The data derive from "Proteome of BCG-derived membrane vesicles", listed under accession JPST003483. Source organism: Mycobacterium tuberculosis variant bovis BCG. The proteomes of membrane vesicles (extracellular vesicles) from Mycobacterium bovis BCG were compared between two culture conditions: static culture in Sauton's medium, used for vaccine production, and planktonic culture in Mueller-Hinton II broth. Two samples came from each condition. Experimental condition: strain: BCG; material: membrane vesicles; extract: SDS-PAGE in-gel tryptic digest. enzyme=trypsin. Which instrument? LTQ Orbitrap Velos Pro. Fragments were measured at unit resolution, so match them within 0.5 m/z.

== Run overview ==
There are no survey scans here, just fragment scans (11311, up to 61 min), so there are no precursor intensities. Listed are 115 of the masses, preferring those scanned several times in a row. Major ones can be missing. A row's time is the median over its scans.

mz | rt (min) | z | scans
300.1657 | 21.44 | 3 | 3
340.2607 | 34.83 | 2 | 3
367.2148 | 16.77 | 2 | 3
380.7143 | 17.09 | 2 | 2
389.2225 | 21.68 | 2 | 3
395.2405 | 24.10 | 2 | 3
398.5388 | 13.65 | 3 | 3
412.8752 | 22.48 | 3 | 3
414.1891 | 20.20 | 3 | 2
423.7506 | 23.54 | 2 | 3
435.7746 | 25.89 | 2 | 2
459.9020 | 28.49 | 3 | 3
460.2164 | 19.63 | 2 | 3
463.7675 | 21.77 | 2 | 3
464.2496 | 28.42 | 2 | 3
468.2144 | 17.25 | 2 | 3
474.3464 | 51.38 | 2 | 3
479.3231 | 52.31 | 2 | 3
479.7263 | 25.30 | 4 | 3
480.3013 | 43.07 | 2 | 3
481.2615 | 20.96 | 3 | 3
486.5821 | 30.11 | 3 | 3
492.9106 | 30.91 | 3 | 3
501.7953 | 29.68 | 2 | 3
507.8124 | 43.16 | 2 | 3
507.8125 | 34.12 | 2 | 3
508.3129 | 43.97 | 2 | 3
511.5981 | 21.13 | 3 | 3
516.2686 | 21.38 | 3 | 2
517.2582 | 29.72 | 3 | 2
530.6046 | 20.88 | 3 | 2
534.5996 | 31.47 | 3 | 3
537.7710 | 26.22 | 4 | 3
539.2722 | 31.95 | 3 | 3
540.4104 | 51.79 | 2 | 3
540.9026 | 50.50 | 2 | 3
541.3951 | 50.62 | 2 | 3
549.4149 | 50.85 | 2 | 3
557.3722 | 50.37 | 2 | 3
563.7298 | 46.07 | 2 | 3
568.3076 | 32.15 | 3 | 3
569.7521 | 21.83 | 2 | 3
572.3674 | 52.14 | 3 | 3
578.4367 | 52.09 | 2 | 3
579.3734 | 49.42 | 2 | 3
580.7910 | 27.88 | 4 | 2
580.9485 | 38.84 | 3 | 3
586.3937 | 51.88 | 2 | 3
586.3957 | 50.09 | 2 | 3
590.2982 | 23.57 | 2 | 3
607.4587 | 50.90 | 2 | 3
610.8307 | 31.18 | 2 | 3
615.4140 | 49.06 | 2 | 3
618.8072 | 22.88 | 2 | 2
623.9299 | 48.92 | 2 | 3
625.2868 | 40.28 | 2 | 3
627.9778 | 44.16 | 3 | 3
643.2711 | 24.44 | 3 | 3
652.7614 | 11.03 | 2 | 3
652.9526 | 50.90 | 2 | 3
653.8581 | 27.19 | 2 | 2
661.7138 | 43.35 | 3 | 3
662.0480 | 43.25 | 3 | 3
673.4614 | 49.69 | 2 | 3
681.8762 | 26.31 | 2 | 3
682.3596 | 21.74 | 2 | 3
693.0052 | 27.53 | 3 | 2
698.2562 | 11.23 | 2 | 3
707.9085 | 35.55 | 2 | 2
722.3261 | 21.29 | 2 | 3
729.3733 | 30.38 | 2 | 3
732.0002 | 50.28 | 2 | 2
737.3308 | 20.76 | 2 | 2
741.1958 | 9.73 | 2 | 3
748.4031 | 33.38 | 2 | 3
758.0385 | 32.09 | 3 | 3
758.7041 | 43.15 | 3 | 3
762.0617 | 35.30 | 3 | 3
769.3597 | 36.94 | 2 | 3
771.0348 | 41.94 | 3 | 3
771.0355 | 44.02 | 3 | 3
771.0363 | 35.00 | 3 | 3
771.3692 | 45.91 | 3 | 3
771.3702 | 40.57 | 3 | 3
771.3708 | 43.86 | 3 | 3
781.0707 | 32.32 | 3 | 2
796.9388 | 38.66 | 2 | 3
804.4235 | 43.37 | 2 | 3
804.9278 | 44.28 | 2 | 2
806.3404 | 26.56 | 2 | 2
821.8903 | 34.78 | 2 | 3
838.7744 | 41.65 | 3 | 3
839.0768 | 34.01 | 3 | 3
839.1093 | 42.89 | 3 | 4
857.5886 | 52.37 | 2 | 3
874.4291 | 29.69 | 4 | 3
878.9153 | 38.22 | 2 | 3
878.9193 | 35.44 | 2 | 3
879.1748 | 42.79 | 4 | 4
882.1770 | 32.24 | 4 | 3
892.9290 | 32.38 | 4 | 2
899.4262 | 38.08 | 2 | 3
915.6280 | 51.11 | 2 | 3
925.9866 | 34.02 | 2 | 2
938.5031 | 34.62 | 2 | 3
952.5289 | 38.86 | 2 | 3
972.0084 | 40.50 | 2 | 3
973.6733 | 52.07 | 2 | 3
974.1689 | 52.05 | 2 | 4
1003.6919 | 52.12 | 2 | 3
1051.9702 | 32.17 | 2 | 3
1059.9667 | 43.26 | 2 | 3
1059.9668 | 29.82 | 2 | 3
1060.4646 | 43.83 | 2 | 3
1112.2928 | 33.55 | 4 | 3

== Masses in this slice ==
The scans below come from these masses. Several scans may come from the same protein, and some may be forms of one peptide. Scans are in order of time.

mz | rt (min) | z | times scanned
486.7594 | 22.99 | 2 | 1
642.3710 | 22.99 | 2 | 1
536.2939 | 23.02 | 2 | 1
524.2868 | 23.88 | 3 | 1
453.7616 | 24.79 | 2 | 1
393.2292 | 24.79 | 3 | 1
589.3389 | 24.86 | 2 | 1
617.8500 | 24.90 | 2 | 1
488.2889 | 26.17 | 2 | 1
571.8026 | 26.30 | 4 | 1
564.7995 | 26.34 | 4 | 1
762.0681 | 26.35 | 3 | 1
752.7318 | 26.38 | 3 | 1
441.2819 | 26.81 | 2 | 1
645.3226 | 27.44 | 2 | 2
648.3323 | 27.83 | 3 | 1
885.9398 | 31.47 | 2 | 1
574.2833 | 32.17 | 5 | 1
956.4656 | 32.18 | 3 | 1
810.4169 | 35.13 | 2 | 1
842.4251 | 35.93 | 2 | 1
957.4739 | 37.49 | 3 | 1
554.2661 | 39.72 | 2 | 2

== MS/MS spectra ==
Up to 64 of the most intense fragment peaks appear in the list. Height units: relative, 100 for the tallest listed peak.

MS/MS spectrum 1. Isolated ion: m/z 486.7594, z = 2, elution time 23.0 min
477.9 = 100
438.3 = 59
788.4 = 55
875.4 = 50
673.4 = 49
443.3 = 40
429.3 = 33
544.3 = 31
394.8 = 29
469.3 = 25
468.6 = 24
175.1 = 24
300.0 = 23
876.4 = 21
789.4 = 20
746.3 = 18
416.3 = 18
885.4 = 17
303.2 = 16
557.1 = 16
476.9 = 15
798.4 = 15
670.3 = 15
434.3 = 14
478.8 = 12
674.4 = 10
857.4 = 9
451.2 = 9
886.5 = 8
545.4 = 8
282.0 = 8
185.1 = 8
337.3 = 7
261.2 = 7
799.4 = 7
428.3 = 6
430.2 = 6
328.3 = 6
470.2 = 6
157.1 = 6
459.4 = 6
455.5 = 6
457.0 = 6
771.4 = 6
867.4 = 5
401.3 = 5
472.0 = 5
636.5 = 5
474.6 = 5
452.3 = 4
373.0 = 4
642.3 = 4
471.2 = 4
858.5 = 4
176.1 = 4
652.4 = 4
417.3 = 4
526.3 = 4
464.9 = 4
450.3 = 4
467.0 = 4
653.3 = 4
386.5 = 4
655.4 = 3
Assignment: PSDEQIKR
ID confidence: 0.99
Peak labels:
175.1 → y(1)+ +R
303.2 → y(2)+ +K
416.3 → y(3)+ +I
544.3 → y(4)+ +Q
673.4 → y(5)+ +E
337.3 → y(5)++
788.4 → y(6)+ +D
394.8 → y(6)++
875.4 → y(7)+ +S
438.3 → y(7)++
185.1 → b(2)+ +PS
300.0 → b(3)+ +D
557.1 → b(5)+ +EQ
670.3 → b(6)+ +I
798.4 → b(7)+ +K
526.3 → y(4)-H2O+
655.4 → y(5)-H2O+
771.4 → y(6)-NH3+
857.4 → y(7)-H2O+
282.0 → b(3)-H2O+
652.4 → b(6)-H2O+
642.3 → a(6)+
429.3 → b(4)+ or y(7)-H2O++
477.9 → precursor-H2O++
417.3 → y(3)+ M+1
545.4 → y(4)+ M+1
674.4 → y(5)+ M+1
789.4 → y(6)+ M+1
799.4 → b(7)+ M+1
876.4 → y(7)+ M+1

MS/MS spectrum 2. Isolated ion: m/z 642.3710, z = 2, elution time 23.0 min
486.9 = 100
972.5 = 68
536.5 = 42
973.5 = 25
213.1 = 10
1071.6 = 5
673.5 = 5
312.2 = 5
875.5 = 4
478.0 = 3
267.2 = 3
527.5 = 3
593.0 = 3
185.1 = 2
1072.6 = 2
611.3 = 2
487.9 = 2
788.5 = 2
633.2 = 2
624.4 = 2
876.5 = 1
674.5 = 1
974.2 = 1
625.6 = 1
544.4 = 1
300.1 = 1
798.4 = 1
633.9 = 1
Relative to scan 1, this peptide measures about 311.22 Da heavier. Shared peaks include scan 1's y(4)+, y(5)+ and y(7)+. Shifted by that mass: that scan's b(3)+ to 611.3 (b(6)+ here).
Assignment: VLVPSDEQIKR
ID confidence: 0.99
Peak labels:
544.4 → y(4)+
673.5 → y(5)+ +E
875.5 → y(7)+ +SD
972.5 → y(8)+ +P
486.9 → y(8)++
1071.6 → y(9)+ +V
536.5 → y(9)++
593.0 → y(10)++ +L
213.1 → b(2)+ +VL
312.2 → b(3)+ +V
611.3 → b(6)+ +PSD
478.0 → y(8)-H2O++
185.1 → a(2)+
674.5 → y(5)+ M+1
876.5 → y(7)+ M+1
973.5 → y(8)+ M+1
1072.6 → y(9)+ M+1

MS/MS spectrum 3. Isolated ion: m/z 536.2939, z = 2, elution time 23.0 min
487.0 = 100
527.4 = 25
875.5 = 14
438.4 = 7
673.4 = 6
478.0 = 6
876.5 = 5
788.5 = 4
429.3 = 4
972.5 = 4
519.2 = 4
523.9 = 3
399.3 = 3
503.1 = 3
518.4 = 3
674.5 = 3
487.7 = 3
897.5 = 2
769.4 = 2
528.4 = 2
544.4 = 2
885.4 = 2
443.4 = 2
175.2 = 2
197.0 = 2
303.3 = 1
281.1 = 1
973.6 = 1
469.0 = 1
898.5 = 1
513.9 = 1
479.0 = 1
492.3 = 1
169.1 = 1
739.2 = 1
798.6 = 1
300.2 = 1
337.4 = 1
Compared with scan 1, the neutral mass is about 99.07 Da heavier. Shared peaks include that scan's y(1)+, y(4)+, y(5)+, y(6)+, y(7)+ and y(7)++. Moved by the same mass: scan 1's b(3)+ to 399.3 (b(4)+ here), b(6)+ to 769.4 (b(7)+ here), b(7)+ to 897.5 (b(8)+ here).
Assignment: VPSDEQIKR
ID confidence: 0.99
Peak labels:
175.2 → y(1)+ +R
544.4 → y(4)+ +QIK
673.4 → y(5)+ +E
788.5 → y(6)+ +D
875.5 → y(7)+ +S
438.4 → y(7)++
972.5 → y(8)+ +P
487.0 → y(8)++
399.3 → b(4)+
769.4 → b(7)+ +EQI
897.5 → b(8)+ +K
429.3 → y(7)-H2O++
478.0 → y(8)-H2O++
527.4 → precursor-H2O++
674.5 → y(5)+ M+1
876.5 → y(7)+ M+1
898.5 → b(8)+ M+1
973.6 → y(8)+ M+1

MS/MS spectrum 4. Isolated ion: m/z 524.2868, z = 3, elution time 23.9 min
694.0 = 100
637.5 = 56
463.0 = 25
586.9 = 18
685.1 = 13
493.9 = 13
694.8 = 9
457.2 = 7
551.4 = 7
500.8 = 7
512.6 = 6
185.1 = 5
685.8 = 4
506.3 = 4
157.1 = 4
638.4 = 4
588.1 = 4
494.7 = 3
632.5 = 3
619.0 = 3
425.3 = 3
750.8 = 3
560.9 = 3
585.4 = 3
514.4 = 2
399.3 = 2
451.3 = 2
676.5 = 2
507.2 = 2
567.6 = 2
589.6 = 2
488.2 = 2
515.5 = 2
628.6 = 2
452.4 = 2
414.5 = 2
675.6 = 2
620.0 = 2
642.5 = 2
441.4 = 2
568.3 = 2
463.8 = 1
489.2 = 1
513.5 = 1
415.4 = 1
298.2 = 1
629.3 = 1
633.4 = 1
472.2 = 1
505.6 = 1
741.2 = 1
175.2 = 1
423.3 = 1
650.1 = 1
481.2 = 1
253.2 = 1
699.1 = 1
Assignment: ALLTADRNQHYLR
ID confidence: 0.99
Peak labels:
451.3 → y(3)+ +YLR
588.1 → y(4)+ +H
493.9 → y(7)++ +RNQ
551.4 → y(8)++ +D
586.9 → y(9)++ +A
637.5 → y(10)++ +T
694.0 → y(11)++ +L
463.0 → y(11)+++
185.1 → b(2)+ +AL
399.3 → b(4)+ +LT
585.4 → b(6)+ +AD
560.9 → b(10)++
685.1 → y(11)-H2O++ or y(11)-NH3++

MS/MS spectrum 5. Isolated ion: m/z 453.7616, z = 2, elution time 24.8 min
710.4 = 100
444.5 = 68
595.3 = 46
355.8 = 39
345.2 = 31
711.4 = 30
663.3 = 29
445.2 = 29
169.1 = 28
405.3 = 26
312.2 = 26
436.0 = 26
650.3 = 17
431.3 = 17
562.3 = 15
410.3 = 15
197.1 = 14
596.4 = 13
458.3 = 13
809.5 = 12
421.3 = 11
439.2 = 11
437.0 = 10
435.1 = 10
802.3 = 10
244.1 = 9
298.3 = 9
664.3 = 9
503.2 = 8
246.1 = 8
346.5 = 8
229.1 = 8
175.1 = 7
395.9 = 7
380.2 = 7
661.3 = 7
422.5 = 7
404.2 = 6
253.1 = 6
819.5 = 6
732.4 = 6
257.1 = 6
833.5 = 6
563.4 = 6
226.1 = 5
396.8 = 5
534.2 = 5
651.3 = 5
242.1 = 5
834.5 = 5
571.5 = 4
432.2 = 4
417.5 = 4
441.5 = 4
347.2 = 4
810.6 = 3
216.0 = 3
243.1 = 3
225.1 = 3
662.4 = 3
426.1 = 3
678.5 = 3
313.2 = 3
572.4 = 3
Assignment: PVDHIVAR
ID confidence: 0.99
Peak labels:
175.1 → y(1)+ +R
246.1 → y(2)+ +A
345.2 → y(3)+ +V
458.3 → y(4)+ +I
595.3 → y(5)+ +H
298.3 → y(5)++
710.4 → y(6)+ +D
355.8 → y(6)++
809.5 → y(7)+ +V
405.3 → y(7)++
197.1 → b(2)+ +PV
312.2 → b(3)+ +D
562.3 → b(5)+ +HI
661.3 → b(6)+ +V
732.4 → b(7)+ +A
229.1 → y(2)-NH3+
431.3 → b(4)-H2O+
169.1 → a(2)+
421.3 → a(4)+
444.5 → precursor-H2O++
432.2 → b(4)-H2O+ M+1
563.4 → b(5)+ M+1
596.4 → y(5)+ M+1
662.4 → b(6)+ M+1
711.4 → y(6)+ M+1
810.6 → y(7)+ M+1

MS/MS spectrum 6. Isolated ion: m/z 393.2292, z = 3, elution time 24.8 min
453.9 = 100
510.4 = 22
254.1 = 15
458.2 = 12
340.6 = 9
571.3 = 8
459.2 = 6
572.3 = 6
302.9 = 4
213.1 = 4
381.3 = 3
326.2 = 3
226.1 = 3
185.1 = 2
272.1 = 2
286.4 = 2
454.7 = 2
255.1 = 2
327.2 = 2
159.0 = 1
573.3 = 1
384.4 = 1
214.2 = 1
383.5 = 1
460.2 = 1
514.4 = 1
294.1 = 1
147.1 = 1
Assignment: GTIPVDHIVAR
ID confidence: 0.90
Peak labels:
458.2 → y(4)+
453.9 → y(8)++
302.9 → y(8)+++
510.4 → y(9)++ +I
340.6 → y(9)+++
272.1 → b(3)+ +GTI
254.1 → b(3)-H2O+

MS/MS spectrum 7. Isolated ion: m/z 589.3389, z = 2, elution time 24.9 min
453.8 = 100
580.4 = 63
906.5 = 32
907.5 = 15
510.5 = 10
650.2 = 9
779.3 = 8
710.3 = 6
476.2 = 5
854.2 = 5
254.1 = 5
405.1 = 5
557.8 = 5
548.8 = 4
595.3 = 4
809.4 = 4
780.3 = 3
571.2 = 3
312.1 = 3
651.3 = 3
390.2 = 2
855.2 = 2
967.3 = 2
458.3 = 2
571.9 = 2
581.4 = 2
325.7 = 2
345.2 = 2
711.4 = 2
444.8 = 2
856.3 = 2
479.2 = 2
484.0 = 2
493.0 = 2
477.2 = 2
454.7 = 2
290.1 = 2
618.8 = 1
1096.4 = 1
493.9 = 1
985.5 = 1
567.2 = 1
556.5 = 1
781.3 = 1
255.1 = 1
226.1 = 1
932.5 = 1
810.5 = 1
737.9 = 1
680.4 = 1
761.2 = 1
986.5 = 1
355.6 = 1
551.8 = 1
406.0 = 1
Same neutral mass as scan 6, in a different charge state and at about the same time. Shared peaks include that scan's y(4)+, y(8)++ and y(9)++.
Assignment: GTIPVDHIVAR
ID confidence: 0.99
Peak labels:
458.3 → y(4)+
595.3 → y(5)+ +H
710.3 → y(6)+ +D
809.4 → y(7)+ +V
405.1 → y(7)++
906.5 → y(8)+ +P
453.8 → y(8)++
510.5 → y(9)++ +I
254.1 → b(3)-H2O+
580.4 → precursor-H2O++
711.4 → y(6)+ M+1
810.5 → y(7)+ M+1
907.5 → y(8)+ M+1

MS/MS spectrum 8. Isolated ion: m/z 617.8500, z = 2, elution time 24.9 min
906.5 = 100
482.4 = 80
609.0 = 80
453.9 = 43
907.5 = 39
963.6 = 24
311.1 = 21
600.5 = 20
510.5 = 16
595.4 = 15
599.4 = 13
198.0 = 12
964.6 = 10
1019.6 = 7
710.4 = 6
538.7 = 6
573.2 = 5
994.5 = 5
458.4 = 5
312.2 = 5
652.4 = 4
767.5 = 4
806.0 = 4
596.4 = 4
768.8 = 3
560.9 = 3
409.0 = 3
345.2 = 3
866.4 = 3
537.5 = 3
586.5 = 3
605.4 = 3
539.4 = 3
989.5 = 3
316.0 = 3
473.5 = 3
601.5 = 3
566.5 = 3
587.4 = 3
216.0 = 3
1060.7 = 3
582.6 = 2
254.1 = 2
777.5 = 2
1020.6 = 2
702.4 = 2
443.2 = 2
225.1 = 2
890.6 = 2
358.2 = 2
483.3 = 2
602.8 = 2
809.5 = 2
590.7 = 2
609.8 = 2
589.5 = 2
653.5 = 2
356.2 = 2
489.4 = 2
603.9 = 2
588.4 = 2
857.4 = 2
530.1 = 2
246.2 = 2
Assignment: [Carbamidomethyl]-GTIPVDHIVAR
ID confidence: 0.30
Other candidates: other, 0.70
Peak labels:
246.2 → y(2)+ +AR
345.2 → y(3)+ +V
458.4 → y(4)+ +I
595.4 → y(5)+ +H
710.4 → y(6)+ +D
809.5 → y(7)+ +V
906.5 → y(8)+ +P
453.9 → y(8)++
1019.6 → y(9)+ +I
510.5 → y(9)++
560.9 → y(10)++ +T
216.0 → b(2)+ +[Carbamidomethyl]-GT
777.5 → b(7)+
890.6 → b(8)+ +I
989.5 → b(9)+ +V
1060.7 → b(10)+ +A
198.0 → b(2)-H2O+
311.1 → b(3)-H2O+
609.0 → precursor-H2O++
596.4 → y(5)+ M+1
907.5 → y(8)+ M+1
1020.6 → y(9)+ M+1

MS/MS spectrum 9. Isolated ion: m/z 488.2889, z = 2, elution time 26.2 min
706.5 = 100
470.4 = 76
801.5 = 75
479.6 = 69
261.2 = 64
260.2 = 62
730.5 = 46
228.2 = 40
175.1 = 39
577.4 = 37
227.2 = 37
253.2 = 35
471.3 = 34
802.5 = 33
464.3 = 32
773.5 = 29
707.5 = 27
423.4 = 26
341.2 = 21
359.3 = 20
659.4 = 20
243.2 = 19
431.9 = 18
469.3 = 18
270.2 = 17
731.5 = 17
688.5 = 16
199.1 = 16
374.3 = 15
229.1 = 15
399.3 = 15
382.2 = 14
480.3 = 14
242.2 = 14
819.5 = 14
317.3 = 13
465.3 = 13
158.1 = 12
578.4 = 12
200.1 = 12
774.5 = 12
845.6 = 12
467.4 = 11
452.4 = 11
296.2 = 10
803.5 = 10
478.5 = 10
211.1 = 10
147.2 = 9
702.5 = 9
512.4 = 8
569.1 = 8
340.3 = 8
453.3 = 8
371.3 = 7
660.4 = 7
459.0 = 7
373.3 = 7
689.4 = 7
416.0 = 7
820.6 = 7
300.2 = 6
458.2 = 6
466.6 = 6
Assignment: LRELFAAR
ID confidence: 0.99
Peak labels:
175.1 → y(1)+ +R
317.3 → y(3)+ +AA
464.3 → y(4)+ +F
577.4 → y(5)+ +L
706.5 → y(6)+ +E
431.9 → y(7)++ +R
270.2 → b(2)+ +LR
399.3 → b(3)+ +E
512.4 → b(4)+ +L
659.4 → b(5)+ +F
730.5 → b(6)+ +A
801.5 → b(7)+ +A
158.1 → y(1)-NH3+
228.2 → y(2)-H2O+
300.2 → y(3)-NH3+
253.2 → b(2)-NH3+
382.2 → b(3)-NH3+
242.2 → a(2)+
371.3 → a(3)+
702.5 → a(6)+
773.5 → a(7)+
479.6 → precursor-H2O++
465.3 → y(4)+ M+1
578.4 → y(5)+ M+1
660.4 → b(5)+ M+1
707.5 → y(6)+ M+1
731.5 → b(6)+ M+1
802.5 → b(7)+ M+1

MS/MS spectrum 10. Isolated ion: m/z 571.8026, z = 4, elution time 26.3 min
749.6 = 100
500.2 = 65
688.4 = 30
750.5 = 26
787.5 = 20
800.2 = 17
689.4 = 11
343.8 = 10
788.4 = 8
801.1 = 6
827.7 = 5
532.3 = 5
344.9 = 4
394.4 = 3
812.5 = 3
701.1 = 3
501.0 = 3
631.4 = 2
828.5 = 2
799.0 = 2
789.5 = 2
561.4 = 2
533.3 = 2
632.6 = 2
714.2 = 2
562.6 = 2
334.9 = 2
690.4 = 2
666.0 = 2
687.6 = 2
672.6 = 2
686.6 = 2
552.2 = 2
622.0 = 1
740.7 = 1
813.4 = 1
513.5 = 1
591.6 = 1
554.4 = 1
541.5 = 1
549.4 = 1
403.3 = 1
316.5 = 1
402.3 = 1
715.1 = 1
Assignment: RFVEVGVPGYHIEDQRPGTK
ID confidence: 0.99
Peak labels:
343.8 → y(6)++
701.1 → y(12)++
749.6 → y(13)++ +P
500.2 → y(13)+++
799.0 → y(14)++ +V
827.7 → y(15)++ +G
532.3 → b(4)+
631.4 → b(5)+ +V
688.4 → b(6)+ +G
787.5 → b(7)+ +V
800.2 → b(14)++
533.3 → b(4)+ M+1
689.4 → b(6)+ M+1
788.4 → b(7)+ M+1

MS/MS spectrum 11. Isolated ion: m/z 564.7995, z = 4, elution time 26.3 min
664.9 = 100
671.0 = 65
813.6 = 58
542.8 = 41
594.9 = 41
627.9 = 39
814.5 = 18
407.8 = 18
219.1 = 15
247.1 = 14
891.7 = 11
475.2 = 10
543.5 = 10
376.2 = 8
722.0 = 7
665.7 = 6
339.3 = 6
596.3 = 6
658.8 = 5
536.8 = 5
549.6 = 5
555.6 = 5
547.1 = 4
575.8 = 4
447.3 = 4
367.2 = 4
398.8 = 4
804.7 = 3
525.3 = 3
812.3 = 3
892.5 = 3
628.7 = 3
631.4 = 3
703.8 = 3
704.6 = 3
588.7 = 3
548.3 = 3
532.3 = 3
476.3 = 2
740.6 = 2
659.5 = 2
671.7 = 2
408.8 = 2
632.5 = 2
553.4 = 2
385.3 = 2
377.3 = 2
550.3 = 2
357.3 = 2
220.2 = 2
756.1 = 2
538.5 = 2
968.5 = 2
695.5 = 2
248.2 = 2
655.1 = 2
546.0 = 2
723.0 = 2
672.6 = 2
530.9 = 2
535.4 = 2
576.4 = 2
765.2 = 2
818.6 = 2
Assignment: FVEVGVPGYHIEDQRPGTKK
ID confidence: 0.99
Peak labels:
814.5 → y(7)+
407.8 → y(7)++
813.6 → y(14)++
542.8 → y(14)+++
891.7 → y(16)++ +GV
594.9 → y(16)+++
671.0 → y(18)+++ +EV
247.1 → b(2)+ +FV
475.2 → b(4)+ +EV
532.3 → b(5)+ +G
631.4 → b(6)+ +V
543.5 → b(10)++
219.1 → a(2)+
627.9 → y(17)+++ or b(17)+++
476.3 → b(4)+ M+1

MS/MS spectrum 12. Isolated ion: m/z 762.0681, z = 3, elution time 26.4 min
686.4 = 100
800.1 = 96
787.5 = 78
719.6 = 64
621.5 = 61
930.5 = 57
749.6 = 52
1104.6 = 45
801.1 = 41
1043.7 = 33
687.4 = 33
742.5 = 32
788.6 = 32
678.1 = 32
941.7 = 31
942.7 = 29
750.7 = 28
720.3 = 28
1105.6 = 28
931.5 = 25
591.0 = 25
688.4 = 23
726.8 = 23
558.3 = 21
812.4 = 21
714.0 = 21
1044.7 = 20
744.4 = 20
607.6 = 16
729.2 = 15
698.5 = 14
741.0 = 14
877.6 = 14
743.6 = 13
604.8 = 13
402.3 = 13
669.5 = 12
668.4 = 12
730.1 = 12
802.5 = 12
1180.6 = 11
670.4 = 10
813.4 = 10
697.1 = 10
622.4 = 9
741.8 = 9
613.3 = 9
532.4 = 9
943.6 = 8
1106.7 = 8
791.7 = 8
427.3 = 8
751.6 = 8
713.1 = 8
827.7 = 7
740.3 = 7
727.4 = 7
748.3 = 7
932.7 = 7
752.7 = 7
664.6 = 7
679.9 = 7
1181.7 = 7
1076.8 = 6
Same neutral mass as scan 10, at another charge and at about the same time. Recurring here: that scan's b(4)+, b(7)+, b(14)++, y(13)++ and y(15)++.
Assignment: RFVEVGVPGYHIEDQRPGTK
ID confidence: 0.99
Peak labels:
402.3 → y(4)+
558.3 → y(5)+ +R
686.4 → y(6)+ +Q
930.5 → y(8)+ +ED
1043.7 → y(9)+ +I
1180.6 → y(10)+ +H
591.0 → y(10)++
749.6 → y(13)++ +PGY
827.7 → y(15)++ +GV
941.7 → y(17)++ +EV
532.4 → b(4)+
787.5 → b(7)+ +VGV
1104.6 → b(10)+ +PGY
621.5 → b(11)++ +H
678.1 → b(12)++ +I
742.5 → b(13)++ +E
800.1 → b(14)++ +D
679.9 → b(18)+++
668.4 → y(6)-H2O+
740.3 → y(13)-H2O++
613.3 → b(5)-H2O+
687.4 → y(6)+ M+1
788.6 → b(7)+ M+1
931.5 → y(8)+ M+1
1044.7 → y(9)+ M+1
1105.6 → b(10)+ M+1
1181.7 → y(10)+ M+1

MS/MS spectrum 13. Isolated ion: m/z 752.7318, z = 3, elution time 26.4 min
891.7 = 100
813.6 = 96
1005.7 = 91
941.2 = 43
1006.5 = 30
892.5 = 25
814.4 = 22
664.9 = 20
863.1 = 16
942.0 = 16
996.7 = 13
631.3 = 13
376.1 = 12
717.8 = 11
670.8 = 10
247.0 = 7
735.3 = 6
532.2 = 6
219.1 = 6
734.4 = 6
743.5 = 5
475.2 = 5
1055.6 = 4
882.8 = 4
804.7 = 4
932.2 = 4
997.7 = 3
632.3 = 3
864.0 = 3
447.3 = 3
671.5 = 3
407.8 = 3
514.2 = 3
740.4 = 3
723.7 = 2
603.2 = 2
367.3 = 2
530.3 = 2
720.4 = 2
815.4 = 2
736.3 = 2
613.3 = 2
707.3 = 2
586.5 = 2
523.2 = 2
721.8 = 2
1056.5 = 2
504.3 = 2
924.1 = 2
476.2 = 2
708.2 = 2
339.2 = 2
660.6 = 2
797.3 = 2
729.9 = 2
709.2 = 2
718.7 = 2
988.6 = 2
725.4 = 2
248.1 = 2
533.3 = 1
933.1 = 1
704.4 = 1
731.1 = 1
Same neutral mass as scan 11, at another charge and at about the same time. Recurring here: that scan's b(4)+, b(5)+, b(6)+, y(7)+, y(7)++, y(14)++, y(16)++ and y(18)+++.
Assignment: FVEVGVPGYHIEDQRPGTKK
ID confidence: 0.99
Peak labels:
530.3 → y(5)+
814.4 → y(7)+ +QR
407.8 → y(7)++
813.6 → y(14)++
863.1 → y(15)++ +V
891.7 → y(16)++ +G
1005.7 → y(18)++ +EV
670.8 → y(18)+++
247.0 → b(2)+ +FV
475.2 → b(4)+ +EV
532.2 → b(5)+ +G
631.3 → b(6)+ +V
996.7 → y(18)-H2O++
514.2 → b(5)-H2O+
613.3 → b(6)-H2O+
219.1 → a(2)+
376.1 → b(3)+ or y(3)+
941.2 → y(17)++ or b(17)++
476.2 → b(4)+ M+1
533.3 → b(5)+ M+1
632.3 → b(6)+ M+1
815.4 → y(7)+ M+1

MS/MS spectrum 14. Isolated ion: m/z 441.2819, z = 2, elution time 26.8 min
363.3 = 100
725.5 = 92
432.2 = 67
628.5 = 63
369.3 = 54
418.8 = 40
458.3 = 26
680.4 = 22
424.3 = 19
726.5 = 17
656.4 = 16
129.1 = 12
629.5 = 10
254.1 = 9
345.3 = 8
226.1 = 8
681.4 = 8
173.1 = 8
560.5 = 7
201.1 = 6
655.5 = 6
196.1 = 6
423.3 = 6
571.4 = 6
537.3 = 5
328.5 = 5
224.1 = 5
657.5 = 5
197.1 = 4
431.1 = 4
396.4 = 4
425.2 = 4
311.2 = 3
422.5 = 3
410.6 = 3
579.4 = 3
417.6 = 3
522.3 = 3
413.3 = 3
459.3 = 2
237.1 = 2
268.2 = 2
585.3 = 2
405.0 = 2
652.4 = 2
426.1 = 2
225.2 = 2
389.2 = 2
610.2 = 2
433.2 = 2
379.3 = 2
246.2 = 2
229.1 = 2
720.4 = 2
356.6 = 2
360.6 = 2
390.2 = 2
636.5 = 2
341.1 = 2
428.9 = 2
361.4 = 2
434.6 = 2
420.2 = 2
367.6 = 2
Assignment: [Carbamidomethyl]-VPGIIVAR
ID confidence: 0.80
Other candidates: other, 0.20
Peak labels:
246.2 → y(2)+ +AR
345.3 → y(3)+ +V
458.3 → y(4)+ +I
571.4 → y(5)+ +I
628.5 → y(6)+ +G
725.5 → y(7)+ +P
363.3 → y(7)++
254.1 → b(2)+ +[Carbamidomethyl]-VP
311.2 → b(3)+ +G
424.3 → b(4)+ +I
129.1 → a(1)+
226.1 → a(2)+
432.2 → precursor-H2O++
425.2 → b(4)+ M+1
459.3 → y(4)+ M+1
629.5 → y(6)+ M+1
726.5 → y(7)+ M+1

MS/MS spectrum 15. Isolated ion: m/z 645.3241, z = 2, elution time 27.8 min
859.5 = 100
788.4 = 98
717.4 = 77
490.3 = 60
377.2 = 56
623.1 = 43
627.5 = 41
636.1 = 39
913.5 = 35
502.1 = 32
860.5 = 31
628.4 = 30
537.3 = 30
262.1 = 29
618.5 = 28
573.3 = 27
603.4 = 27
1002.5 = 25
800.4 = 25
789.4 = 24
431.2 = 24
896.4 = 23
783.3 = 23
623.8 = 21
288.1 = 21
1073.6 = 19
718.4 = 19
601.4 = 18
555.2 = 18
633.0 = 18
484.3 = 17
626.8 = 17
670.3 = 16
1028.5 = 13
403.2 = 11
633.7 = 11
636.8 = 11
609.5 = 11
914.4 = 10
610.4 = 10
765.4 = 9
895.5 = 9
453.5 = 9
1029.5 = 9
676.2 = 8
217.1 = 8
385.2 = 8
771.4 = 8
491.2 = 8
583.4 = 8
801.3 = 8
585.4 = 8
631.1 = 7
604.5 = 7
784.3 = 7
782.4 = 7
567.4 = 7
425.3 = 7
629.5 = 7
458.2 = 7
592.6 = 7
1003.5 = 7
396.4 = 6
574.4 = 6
Assignment: TDAE[Methyl]AANLIDSR
ID confidence: 0.90
Peak labels:
262.1 → y(2)+ +SR
377.2 → y(3)+ +D
490.3 → y(4)+ +I
603.4 → y(5)+ +L
717.4 → y(6)+ +N
788.4 → y(7)+ +A
859.5 → y(8)+ +A
1002.5 → y(9)+ +E[Methyl]
1073.6 → y(10)+ +A
537.3 → y(10)++
217.1 → b(2)+ +TD
288.1 → b(3)+ +A
431.2 → b(4)+ +E[Methyl]
502.1 → b(5)+ +A
573.3 → b(6)+ +A
800.4 → b(8)+ +NL
913.5 → b(9)+ +I
1028.5 → b(10)+ +D
585.4 → y(5)-H2O+
771.4 → y(7)-NH3+
484.3 → b(5)-H2O+
555.2 → b(6)-H2O+
670.3 → b(7)-NH3+
782.4 → b(8)-H2O+
783.3 → b(8)-NH3+
895.5 → b(9)-H2O+
896.4 → b(9)-NH3+
403.2 → a(4)+
636.1 → precursor-H2O++
491.2 → y(4)+ M+1
574.4 → b(6)+ M+1
604.5 → y(5)+ M+1
718.4 → y(6)+ M+1
784.3 → b(8)-NH3+ M+1
789.4 → y(7)+ M+1
801.3 → b(8)+ M+1
860.5 → y(8)+ M+1
914.4 → b(9)+ M+1
1003.5 → y(9)+ M+1
1029.5 → b(10)+ M+1

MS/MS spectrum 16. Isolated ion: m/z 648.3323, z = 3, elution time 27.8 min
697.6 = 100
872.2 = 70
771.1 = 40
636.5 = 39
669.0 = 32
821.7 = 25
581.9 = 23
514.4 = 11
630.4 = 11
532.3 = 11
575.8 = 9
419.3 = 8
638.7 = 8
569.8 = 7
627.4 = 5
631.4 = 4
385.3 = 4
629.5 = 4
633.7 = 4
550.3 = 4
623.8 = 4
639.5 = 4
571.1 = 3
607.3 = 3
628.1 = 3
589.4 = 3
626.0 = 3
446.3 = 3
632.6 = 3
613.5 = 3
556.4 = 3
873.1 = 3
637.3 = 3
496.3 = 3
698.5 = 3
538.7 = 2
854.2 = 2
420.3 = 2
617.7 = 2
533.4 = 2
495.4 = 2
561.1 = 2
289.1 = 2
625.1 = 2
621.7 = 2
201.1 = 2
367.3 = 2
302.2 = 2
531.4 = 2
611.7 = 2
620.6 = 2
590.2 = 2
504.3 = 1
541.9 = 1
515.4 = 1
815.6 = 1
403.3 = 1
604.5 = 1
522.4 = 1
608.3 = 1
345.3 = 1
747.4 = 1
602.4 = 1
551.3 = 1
Assignment: SITTFGPYSPGQAVSM[Oxidation]KR
ID confidence: 0.95
Peak labels:
636.5 → y(5)+
495.4 → y(9)++
538.7 → y(10)++ +S
669.0 → y(12)++ +PY
697.6 → y(13)++ +G
771.1 → y(14)++ +F
514.4 → y(14)+++
821.7 → y(15)++ +T
872.2 → y(16)++ +T
581.9 → y(16)+++
550.3 → b(5)+
607.3 → b(6)+ +G
575.8 → y(16)-H2O+++
385.3 → b(4)-H2O+
532.3 → b(5)-H2O+
589.4 → b(6)-H2O+
533.4 → b(5)-H2O+ M+1
551.3 → b(5)+ M+1
590.2 → b(6)-H2O+ M+1
608.3 → b(6)+ M+1

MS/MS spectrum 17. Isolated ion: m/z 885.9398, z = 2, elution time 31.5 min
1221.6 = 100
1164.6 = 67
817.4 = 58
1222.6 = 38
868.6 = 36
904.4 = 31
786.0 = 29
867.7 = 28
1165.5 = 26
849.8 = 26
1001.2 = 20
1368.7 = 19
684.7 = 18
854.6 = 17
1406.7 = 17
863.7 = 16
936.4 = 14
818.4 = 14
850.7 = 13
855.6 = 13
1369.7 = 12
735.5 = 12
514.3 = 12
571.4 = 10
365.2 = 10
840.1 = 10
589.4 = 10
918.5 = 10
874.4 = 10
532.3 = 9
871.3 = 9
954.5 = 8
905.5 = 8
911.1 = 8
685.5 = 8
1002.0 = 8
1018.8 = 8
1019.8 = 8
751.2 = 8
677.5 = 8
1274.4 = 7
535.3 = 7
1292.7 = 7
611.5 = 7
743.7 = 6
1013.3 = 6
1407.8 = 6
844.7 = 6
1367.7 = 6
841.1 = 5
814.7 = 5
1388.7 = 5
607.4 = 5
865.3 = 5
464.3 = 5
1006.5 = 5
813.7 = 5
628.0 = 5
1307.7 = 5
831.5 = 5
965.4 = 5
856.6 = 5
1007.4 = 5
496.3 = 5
Compared with scan 16, this peptide measures about 172.11 Da lighter. Recurring here: that scan's b(6)+. Moved by the same mass, divided by the ion's charge: scan 16's y(5)+ to 464.3 (y(4)+ here), y(13)++ to 611.5 (y(12)++ here), y(15)++ to 735.5 (y(14)++ here), y(16)++ to 786.0 (y(15)++ here).
Assignment: SITTFGPYSPGQAVSMK
ID confidence: 0.99
Peak labels:
365.2 → y(3)+ +SMK
464.3 → y(4)+ +V
535.3 → y(5)+ +A
817.4 → y(8)+ +PGQ
904.4 → y(9)+ +S
1164.6 → y(11)+ +PY
1221.6 → y(12)+ +G
611.5 → y(12)++
1368.7 → y(13)+ +F
735.5 → y(14)++ +T
786.0 → y(15)++ +T
607.4 → b(6)+
954.5 → b(9)+ +PYS
1307.7 → b(13)+
1406.7 → b(14)+ +V
532.3 → b(5)-H2O+
589.4 → b(6)-H2O+
936.4 → b(9)-H2O+
1388.7 → b(14)-H2O+
818.4 → y(8)+ M+1
905.5 → y(9)+ M+1
1165.5 → y(11)+ M+1
1222.6 → y(12)+ M+1
1369.7 → y(13)+ M+1
1407.8 → b(14)+ M+1

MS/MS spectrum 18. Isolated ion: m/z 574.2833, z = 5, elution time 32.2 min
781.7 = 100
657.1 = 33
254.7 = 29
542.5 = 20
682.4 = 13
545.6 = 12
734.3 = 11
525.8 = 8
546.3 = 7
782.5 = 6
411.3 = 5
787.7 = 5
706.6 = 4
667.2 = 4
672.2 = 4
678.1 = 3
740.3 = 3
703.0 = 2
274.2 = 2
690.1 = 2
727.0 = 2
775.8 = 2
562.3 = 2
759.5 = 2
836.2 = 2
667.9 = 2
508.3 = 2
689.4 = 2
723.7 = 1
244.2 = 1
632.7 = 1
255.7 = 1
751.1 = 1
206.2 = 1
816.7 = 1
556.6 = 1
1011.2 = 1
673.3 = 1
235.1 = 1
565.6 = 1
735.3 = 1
Assignment: AATPAYDFRPFIIADADTGHGGDPHVR
ID confidence: 0.90
Peak labels:
274.2 → y(2)+ +VR
411.3 → y(3)+ +H
254.7 → y(4)++ +P
703.0 → y(14)++
678.1 → y(19)+++
727.0 → y(20)+++ +F
690.1 → b(7)+
545.6 → b(10)++ +FRP
787.7 → b(23)+++
781.7 → b(23)-H2O+++ or b(23)-NH3+++

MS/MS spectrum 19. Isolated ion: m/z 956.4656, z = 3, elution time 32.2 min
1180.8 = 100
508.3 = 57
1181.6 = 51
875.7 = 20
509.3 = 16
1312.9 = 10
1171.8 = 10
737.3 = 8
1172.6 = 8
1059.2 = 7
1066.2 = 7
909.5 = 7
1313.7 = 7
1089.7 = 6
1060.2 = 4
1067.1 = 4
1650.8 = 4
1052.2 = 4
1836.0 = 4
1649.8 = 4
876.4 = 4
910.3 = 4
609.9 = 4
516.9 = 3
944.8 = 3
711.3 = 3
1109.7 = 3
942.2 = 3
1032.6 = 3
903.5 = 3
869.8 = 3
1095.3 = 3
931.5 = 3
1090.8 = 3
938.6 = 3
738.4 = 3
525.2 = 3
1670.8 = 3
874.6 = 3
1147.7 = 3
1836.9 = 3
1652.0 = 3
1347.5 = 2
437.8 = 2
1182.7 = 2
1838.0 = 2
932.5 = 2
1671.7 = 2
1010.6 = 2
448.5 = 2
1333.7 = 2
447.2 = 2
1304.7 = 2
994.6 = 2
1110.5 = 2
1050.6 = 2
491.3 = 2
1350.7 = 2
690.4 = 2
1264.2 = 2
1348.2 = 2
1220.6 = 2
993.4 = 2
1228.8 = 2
Assignment: AATPAYDFRPFIIADADTGHGGDPHVR
ID confidence: 0.99
Peak labels:
508.3 → y(4)+
737.3 → y(7)+ +GGD
874.6 → y(8)+ +H
437.8 → y(8)++
931.5 → y(9)+ +G
1032.6 → y(10)+ +T
516.9 → y(10)++
609.9 → y(12)++ +AD
1089.7 → y(20)++
1312.9 → y(24)++
875.7 → y(24)+++
690.4 → b(7)+
993.4 → b(9)+ +FR
1350.7 → b(12)+ +PFI
1649.8 → b(15)+ +IAD
1836.0 → b(17)+ +AD
1066.2 → b(20)++ +TGH
1180.8 → b(23)++ +GGD
1347.5 → b(26)++ +PHV
1171.8 → b(23)-H2O++
509.3 → y(4)+ M+1
738.4 → y(7)+ M+1
932.5 → y(9)+ M+1
1650.8 → b(15)+ M+1
1836.9 → b(17)+ M+1

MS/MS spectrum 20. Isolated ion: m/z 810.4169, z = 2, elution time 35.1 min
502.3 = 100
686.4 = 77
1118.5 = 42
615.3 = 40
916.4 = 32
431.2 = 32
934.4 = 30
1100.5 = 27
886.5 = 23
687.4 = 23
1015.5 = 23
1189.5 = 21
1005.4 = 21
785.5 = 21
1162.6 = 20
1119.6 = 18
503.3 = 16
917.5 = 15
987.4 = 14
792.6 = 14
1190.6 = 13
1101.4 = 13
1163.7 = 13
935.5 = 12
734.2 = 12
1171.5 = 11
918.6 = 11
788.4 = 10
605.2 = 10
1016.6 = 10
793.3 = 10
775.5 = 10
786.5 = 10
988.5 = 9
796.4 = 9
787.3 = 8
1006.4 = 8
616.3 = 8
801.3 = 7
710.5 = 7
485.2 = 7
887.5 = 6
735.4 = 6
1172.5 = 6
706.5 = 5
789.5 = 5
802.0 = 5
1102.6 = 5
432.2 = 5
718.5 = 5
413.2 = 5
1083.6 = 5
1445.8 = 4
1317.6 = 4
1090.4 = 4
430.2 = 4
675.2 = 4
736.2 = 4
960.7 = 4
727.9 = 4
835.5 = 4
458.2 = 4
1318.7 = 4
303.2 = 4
Assignment: AEAWFETVAIAQQR
ID confidence: 0.99
Peak labels:
303.2 → y(2)+ +QR
431.2 → y(3)+ +Q
502.3 → y(4)+ +A
615.3 → y(5)+ +I
686.4 → y(6)+ +A
785.5 → y(7)+ +V
886.5 → y(8)+ +T
1015.5 → y(9)+ +E
1162.6 → y(10)+ +F
710.5 → y(12)++ +AW
458.2 → b(4)+
605.2 → b(5)+ +F
734.2 → b(6)+ +E
835.5 → b(7)+ +T
934.4 → b(8)+ +V
1005.4 → b(9)+ +A
1118.5 → b(10)+ +I
1189.5 → b(11)+ +A
1317.6 → b(12)+ +Q
1445.8 → b(13)+ +Q
413.2 → y(3)-H2O+
485.2 → y(4)-NH3+
916.4 → b(8)-H2O+
987.4 → b(9)-H2O+
1100.5 → b(10)-H2O+
1171.5 → b(11)-H2O+
430.2 → a(4)+
432.2 → y(3)+ M+1
503.3 → y(4)+ M+1
616.3 → y(5)+ M+1
687.4 → y(6)+ M+1
786.5 → y(7)+ M+1
887.5 → y(8)+ M+1
917.5 → b(8)-H2O+ M+1
935.5 → b(8)+ M+1
988.5 → b(9)-H2O+ M+1
1006.4 → b(9)+ M+1
1016.6 → y(9)+ M+1
1101.4 → b(10)-H2O+ M+1
1119.6 → b(10)+ M+1
1163.7 → y(10)+ M+1
1172.5 → b(11)-H2O+ M+1
1190.6 → b(11)+ M+1
1318.7 → b(12)+ M+1

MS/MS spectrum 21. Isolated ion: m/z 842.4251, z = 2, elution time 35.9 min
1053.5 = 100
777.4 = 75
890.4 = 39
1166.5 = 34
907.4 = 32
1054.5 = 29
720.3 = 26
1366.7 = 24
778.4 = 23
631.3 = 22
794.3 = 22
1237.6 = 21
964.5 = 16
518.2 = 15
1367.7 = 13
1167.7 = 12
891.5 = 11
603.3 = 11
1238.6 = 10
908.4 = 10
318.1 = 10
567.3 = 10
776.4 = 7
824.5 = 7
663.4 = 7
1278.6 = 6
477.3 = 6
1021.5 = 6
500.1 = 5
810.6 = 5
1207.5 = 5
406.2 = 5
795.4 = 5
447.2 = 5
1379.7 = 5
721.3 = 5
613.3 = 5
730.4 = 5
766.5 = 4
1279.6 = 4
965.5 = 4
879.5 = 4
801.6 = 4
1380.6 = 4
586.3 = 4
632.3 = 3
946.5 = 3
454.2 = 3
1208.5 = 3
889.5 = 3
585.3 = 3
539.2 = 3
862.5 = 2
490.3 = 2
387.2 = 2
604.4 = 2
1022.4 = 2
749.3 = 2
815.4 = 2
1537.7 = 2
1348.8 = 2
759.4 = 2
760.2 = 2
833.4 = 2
Assignment: M[Oxidation]GIEAIYLGGWATSAK
ID confidence: 0.99
Peak labels:
406.2 → y(4)+
477.3 → y(5)+ +A
663.4 → y(6)+ +W
720.3 → y(7)+ +G
777.4 → y(8)+ +G
890.4 → y(9)+ +L
1053.5 → y(10)+ +Y
1166.5 → y(11)+ +I
1237.6 → y(12)+ +A
1366.7 → y(13)+ +E
318.1 → b(3)+ +M[Oxidation]GI
447.2 → b(4)+ +E
518.2 → b(5)+ +A
631.3 → b(6)+ +I
794.3 → b(7)+ +Y
907.4 → b(8)+ +L
964.5 → b(9)+ +G
1021.5 → b(10)+ +G
1207.5 → b(11)+ +W
1278.6 → b(12)+ +A
1379.7 → b(13)+ +T
1537.7 → b(15)+ +SA
759.4 → y(8)-H2O+
1348.8 → y(13)-H2O+
500.1 → b(5)-H2O+
613.3 → b(6)-H2O+
776.4 → b(7)-H2O+
889.5 → b(8)-H2O+
946.5 → b(9)-H2O+
490.3 → a(5)+
603.3 → a(6)+
766.5 → a(7)+
879.5 → a(8)+
632.3 → b(6)+ M+1
721.3 → y(7)+ M+1
778.4 → y(8)+ M+1
795.4 → b(7)+ M+1
891.5 → y(9)+ M+1
908.4 → b(8)+ M+1
965.5 → b(9)+ M+1
1022.4 → b(10)+ M+1
1054.5 → y(10)+ M+1
1167.7 → y(11)+ M+1
1208.5 → b(11)+ M+1
1238.6 → y(12)+ M+1
1279.6 → b(12)+ M+1
1367.7 → y(13)+ M+1
1380.6 → b(13)+ M+1

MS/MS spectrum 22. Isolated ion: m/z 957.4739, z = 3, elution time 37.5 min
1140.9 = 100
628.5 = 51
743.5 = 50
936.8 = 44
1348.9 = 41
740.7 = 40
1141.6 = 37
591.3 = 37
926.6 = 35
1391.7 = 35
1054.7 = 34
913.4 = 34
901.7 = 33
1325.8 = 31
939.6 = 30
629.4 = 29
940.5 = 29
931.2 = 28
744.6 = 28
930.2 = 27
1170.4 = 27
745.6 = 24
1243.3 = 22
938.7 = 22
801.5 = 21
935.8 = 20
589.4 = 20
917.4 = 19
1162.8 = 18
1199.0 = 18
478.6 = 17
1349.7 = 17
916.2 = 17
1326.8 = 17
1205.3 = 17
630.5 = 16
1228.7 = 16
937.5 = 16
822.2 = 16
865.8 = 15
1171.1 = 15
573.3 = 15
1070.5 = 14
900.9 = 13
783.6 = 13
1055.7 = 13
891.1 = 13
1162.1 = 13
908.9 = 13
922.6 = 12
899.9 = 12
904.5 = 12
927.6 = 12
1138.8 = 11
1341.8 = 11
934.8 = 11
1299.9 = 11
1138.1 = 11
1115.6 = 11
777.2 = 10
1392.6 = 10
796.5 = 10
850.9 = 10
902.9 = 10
Assignment: GSSTE[Methyl]DPGPDLASYPLSQVPDDAAVLVR
ID confidence: 0.25
Other candidates: GSSTED[Methyl]PGPDLASYPLSQVPDDAAVLVR, 0.10; other, 0.65
Same sequence; the site is what is uncertain.
Peak labels (first sequence):
628.5 → y(6)+
743.5 → y(7)+ +D
1054.7 → y(10)+ +VPD
740.7 → y(14)++
822.2 → y(15)++ +Y
865.8 → y(16)++ +S
1140.9 → y(22)++
591.3 → b(6)+
1070.5 → b(11)+
1141.6 → b(12)+ +A
1228.7 → b(13)+ +S
1391.7 → b(14)+ +Y
801.5 → b(16)++ +PL
908.9 → b(18)++ +SQ
1348.9 → b(27)++
744.6 → y(7)+ M+1
1055.7 → y(10)+ M+1
1392.6 → b(14)+ M+1

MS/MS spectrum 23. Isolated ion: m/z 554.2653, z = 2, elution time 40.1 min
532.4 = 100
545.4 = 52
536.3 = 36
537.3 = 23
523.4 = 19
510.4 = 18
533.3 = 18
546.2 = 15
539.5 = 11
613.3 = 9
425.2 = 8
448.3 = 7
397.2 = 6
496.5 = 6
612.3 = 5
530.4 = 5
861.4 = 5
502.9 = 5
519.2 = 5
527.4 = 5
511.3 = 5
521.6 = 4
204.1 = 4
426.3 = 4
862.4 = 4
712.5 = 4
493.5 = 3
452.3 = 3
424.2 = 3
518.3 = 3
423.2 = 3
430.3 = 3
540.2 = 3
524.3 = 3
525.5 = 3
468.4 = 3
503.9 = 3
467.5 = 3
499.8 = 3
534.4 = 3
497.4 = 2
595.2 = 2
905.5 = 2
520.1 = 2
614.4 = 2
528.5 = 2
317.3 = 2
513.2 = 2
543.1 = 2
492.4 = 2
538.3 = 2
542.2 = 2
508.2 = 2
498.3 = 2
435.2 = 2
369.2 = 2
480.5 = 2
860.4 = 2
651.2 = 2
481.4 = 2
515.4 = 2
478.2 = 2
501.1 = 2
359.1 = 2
Assignment: not identified

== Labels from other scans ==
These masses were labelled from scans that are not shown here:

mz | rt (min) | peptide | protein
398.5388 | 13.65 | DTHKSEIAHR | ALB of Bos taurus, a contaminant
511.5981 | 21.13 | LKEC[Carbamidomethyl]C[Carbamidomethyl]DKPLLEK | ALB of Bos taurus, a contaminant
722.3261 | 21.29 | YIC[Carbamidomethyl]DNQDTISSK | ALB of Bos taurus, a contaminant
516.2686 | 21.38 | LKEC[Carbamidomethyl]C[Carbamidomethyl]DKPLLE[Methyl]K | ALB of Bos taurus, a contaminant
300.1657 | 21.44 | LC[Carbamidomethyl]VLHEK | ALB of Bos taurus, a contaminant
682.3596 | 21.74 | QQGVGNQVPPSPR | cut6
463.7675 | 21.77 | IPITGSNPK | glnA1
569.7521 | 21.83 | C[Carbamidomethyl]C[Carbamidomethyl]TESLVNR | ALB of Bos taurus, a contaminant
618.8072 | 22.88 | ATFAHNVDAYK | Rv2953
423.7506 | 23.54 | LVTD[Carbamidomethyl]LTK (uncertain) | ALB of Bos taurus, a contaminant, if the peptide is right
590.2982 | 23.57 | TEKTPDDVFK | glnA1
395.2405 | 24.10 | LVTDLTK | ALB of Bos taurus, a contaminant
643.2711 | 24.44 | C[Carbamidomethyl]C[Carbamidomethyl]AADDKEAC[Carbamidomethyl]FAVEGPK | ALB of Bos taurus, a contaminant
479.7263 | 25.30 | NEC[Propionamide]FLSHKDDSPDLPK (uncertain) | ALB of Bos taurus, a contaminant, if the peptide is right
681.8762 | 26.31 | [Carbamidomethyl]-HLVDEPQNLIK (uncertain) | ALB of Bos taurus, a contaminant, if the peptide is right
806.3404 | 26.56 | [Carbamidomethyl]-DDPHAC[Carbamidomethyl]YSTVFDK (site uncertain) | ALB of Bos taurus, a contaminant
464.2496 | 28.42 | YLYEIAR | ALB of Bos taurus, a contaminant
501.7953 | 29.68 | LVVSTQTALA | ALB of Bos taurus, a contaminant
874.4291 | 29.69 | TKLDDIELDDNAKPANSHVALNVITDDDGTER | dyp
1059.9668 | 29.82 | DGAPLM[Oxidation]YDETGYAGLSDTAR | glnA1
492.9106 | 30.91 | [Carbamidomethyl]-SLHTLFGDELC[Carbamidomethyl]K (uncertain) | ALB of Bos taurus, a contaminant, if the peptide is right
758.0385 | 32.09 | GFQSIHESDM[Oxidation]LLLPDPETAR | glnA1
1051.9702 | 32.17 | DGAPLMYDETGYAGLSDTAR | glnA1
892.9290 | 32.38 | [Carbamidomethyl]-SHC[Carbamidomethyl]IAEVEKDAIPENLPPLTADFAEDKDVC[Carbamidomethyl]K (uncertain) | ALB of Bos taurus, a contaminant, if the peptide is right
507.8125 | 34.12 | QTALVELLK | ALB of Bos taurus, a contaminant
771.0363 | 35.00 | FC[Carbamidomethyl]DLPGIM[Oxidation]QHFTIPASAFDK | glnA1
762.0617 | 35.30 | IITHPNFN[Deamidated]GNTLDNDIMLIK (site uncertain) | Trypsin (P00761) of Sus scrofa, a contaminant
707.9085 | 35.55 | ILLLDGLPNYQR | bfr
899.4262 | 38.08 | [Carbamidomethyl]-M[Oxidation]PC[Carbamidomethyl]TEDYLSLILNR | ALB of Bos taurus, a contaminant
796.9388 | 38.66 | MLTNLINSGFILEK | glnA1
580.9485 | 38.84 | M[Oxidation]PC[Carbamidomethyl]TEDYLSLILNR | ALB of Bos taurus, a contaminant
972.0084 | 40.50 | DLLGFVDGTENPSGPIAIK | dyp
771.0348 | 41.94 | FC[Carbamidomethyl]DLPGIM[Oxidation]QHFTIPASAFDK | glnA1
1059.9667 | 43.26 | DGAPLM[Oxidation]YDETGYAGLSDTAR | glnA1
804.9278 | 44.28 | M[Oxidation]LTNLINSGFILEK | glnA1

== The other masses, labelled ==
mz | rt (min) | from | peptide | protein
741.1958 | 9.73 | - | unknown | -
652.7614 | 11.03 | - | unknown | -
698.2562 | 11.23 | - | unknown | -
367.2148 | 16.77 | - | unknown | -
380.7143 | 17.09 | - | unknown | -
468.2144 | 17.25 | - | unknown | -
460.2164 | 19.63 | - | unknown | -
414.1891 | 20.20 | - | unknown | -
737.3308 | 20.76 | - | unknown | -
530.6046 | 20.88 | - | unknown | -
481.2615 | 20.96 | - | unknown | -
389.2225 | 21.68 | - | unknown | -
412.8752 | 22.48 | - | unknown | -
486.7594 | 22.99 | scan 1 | PSDEQIKR | icl2 (or a close relative)
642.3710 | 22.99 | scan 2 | VLVPSDEQIKR | icl2 (or a close relative)
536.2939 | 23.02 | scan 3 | VPSDEQIKR | icl2 (or a close relative)
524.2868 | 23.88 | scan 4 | ALLTADRNQHYLR | icl2 (or a close relative)
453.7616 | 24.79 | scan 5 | PVDHIVAR | icl2 (or a close relative)
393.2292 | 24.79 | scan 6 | GTIPVDHIVAR | icl2 (or a close relative)
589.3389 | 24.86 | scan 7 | GTIPVDHIVAR | icl2 (or a close relative)
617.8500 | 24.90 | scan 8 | [Carbamidomethyl]-GTIPVDHIVAR (only a guess) | icl2 (or a close relative), if the peptide is right
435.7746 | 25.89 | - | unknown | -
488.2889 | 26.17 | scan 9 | LRELFAAR | icl2 (or a close relative)
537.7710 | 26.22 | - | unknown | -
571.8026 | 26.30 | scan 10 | RFVEVGVPGYHIEDQRPGTK | icl2 (or a close relative)
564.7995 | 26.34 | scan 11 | FVEVGVPGYHIEDQRPGTKK | icl2 (or a close relative)
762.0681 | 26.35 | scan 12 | RFVEVGVPGYHIEDQRPGTK | icl2 (or a close relative)
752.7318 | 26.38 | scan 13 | FVEVGVPGYHIEDQRPGTKK | icl2 (or a close relative)
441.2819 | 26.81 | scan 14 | [Carbamidomethyl]-VPGIIVAR (uncertain) | icl2 (or a close relative), if the peptide is right
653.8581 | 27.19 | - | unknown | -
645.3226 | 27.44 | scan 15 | TDAE[Methyl]AANLIDSR | icl2 (or a close relative)
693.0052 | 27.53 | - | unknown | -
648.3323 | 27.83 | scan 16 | SITTFGPYSPGQAVSM[Oxidation]KR | icl2 (or a close relative)
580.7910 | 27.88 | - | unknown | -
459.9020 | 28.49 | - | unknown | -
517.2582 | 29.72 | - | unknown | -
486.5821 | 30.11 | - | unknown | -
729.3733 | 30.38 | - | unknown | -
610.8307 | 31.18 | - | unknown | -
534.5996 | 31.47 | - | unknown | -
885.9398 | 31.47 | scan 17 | SITTFGPYSPGQAVSMK | icl2 (or a close relative)
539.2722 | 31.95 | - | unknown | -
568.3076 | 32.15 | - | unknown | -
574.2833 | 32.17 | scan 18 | AATPAYDFRPFIIADADTGHGGDPHVR | icl2
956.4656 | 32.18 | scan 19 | AATPAYDFRPFIIADADTGHGGDPHVR | icl2
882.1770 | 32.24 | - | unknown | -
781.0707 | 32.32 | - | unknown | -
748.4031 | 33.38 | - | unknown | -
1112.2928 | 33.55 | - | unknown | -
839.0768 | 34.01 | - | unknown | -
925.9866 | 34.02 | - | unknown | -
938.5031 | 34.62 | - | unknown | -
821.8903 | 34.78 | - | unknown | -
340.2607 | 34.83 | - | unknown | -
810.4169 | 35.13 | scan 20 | AEAWFETVAIAQQR | mftD
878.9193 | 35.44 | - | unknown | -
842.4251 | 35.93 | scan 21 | M[Oxidation]GIEAIYLGGWATSAK | icl2 (or a close relative)
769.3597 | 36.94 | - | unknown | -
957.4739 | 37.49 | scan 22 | GSSTE[Methyl]DPGPDLASYPLSQVPDDAAVLVR (only a guess) | icl2 (or a close relative), if the peptide is right
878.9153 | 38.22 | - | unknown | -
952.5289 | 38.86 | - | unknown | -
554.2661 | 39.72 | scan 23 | unknown | -
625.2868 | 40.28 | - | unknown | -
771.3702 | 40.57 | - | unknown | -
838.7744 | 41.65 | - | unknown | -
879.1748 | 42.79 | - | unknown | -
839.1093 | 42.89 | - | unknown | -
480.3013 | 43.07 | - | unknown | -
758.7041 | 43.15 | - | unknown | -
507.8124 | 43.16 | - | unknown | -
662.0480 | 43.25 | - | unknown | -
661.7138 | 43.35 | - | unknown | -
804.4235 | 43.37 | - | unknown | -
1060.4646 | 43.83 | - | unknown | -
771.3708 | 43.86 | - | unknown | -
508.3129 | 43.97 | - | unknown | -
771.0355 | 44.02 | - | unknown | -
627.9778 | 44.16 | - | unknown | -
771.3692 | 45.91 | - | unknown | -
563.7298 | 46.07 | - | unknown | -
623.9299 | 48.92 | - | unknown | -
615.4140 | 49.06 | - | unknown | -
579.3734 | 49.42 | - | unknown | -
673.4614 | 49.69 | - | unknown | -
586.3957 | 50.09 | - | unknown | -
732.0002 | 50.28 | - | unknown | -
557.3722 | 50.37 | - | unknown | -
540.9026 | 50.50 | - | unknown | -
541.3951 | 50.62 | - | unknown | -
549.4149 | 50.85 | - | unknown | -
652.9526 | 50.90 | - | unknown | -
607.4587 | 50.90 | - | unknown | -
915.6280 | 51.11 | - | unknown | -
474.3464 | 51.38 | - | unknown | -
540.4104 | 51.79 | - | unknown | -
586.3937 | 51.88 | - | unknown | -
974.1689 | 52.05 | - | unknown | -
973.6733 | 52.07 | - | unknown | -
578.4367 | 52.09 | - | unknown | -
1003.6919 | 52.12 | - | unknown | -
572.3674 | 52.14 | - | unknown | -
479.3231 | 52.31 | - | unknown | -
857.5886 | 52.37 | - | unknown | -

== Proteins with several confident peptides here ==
- Scans 1, 2, 3, 4, 5, 6, 7, 9, 10, 11, 12, 13, 15, 16, 17, 18, 19 and 21: 14 peptides of Isocitrate lyase 2 (icl2, Q8VJU4). These scans cover residues 51-61, 71-78, 80-113, 142-154, 163-189, 194-214, 222-232 and 253-264 of its 766 residues. 13 of the peptides could also come from a close relative. Scans 8, 14 and 22 may belong here too.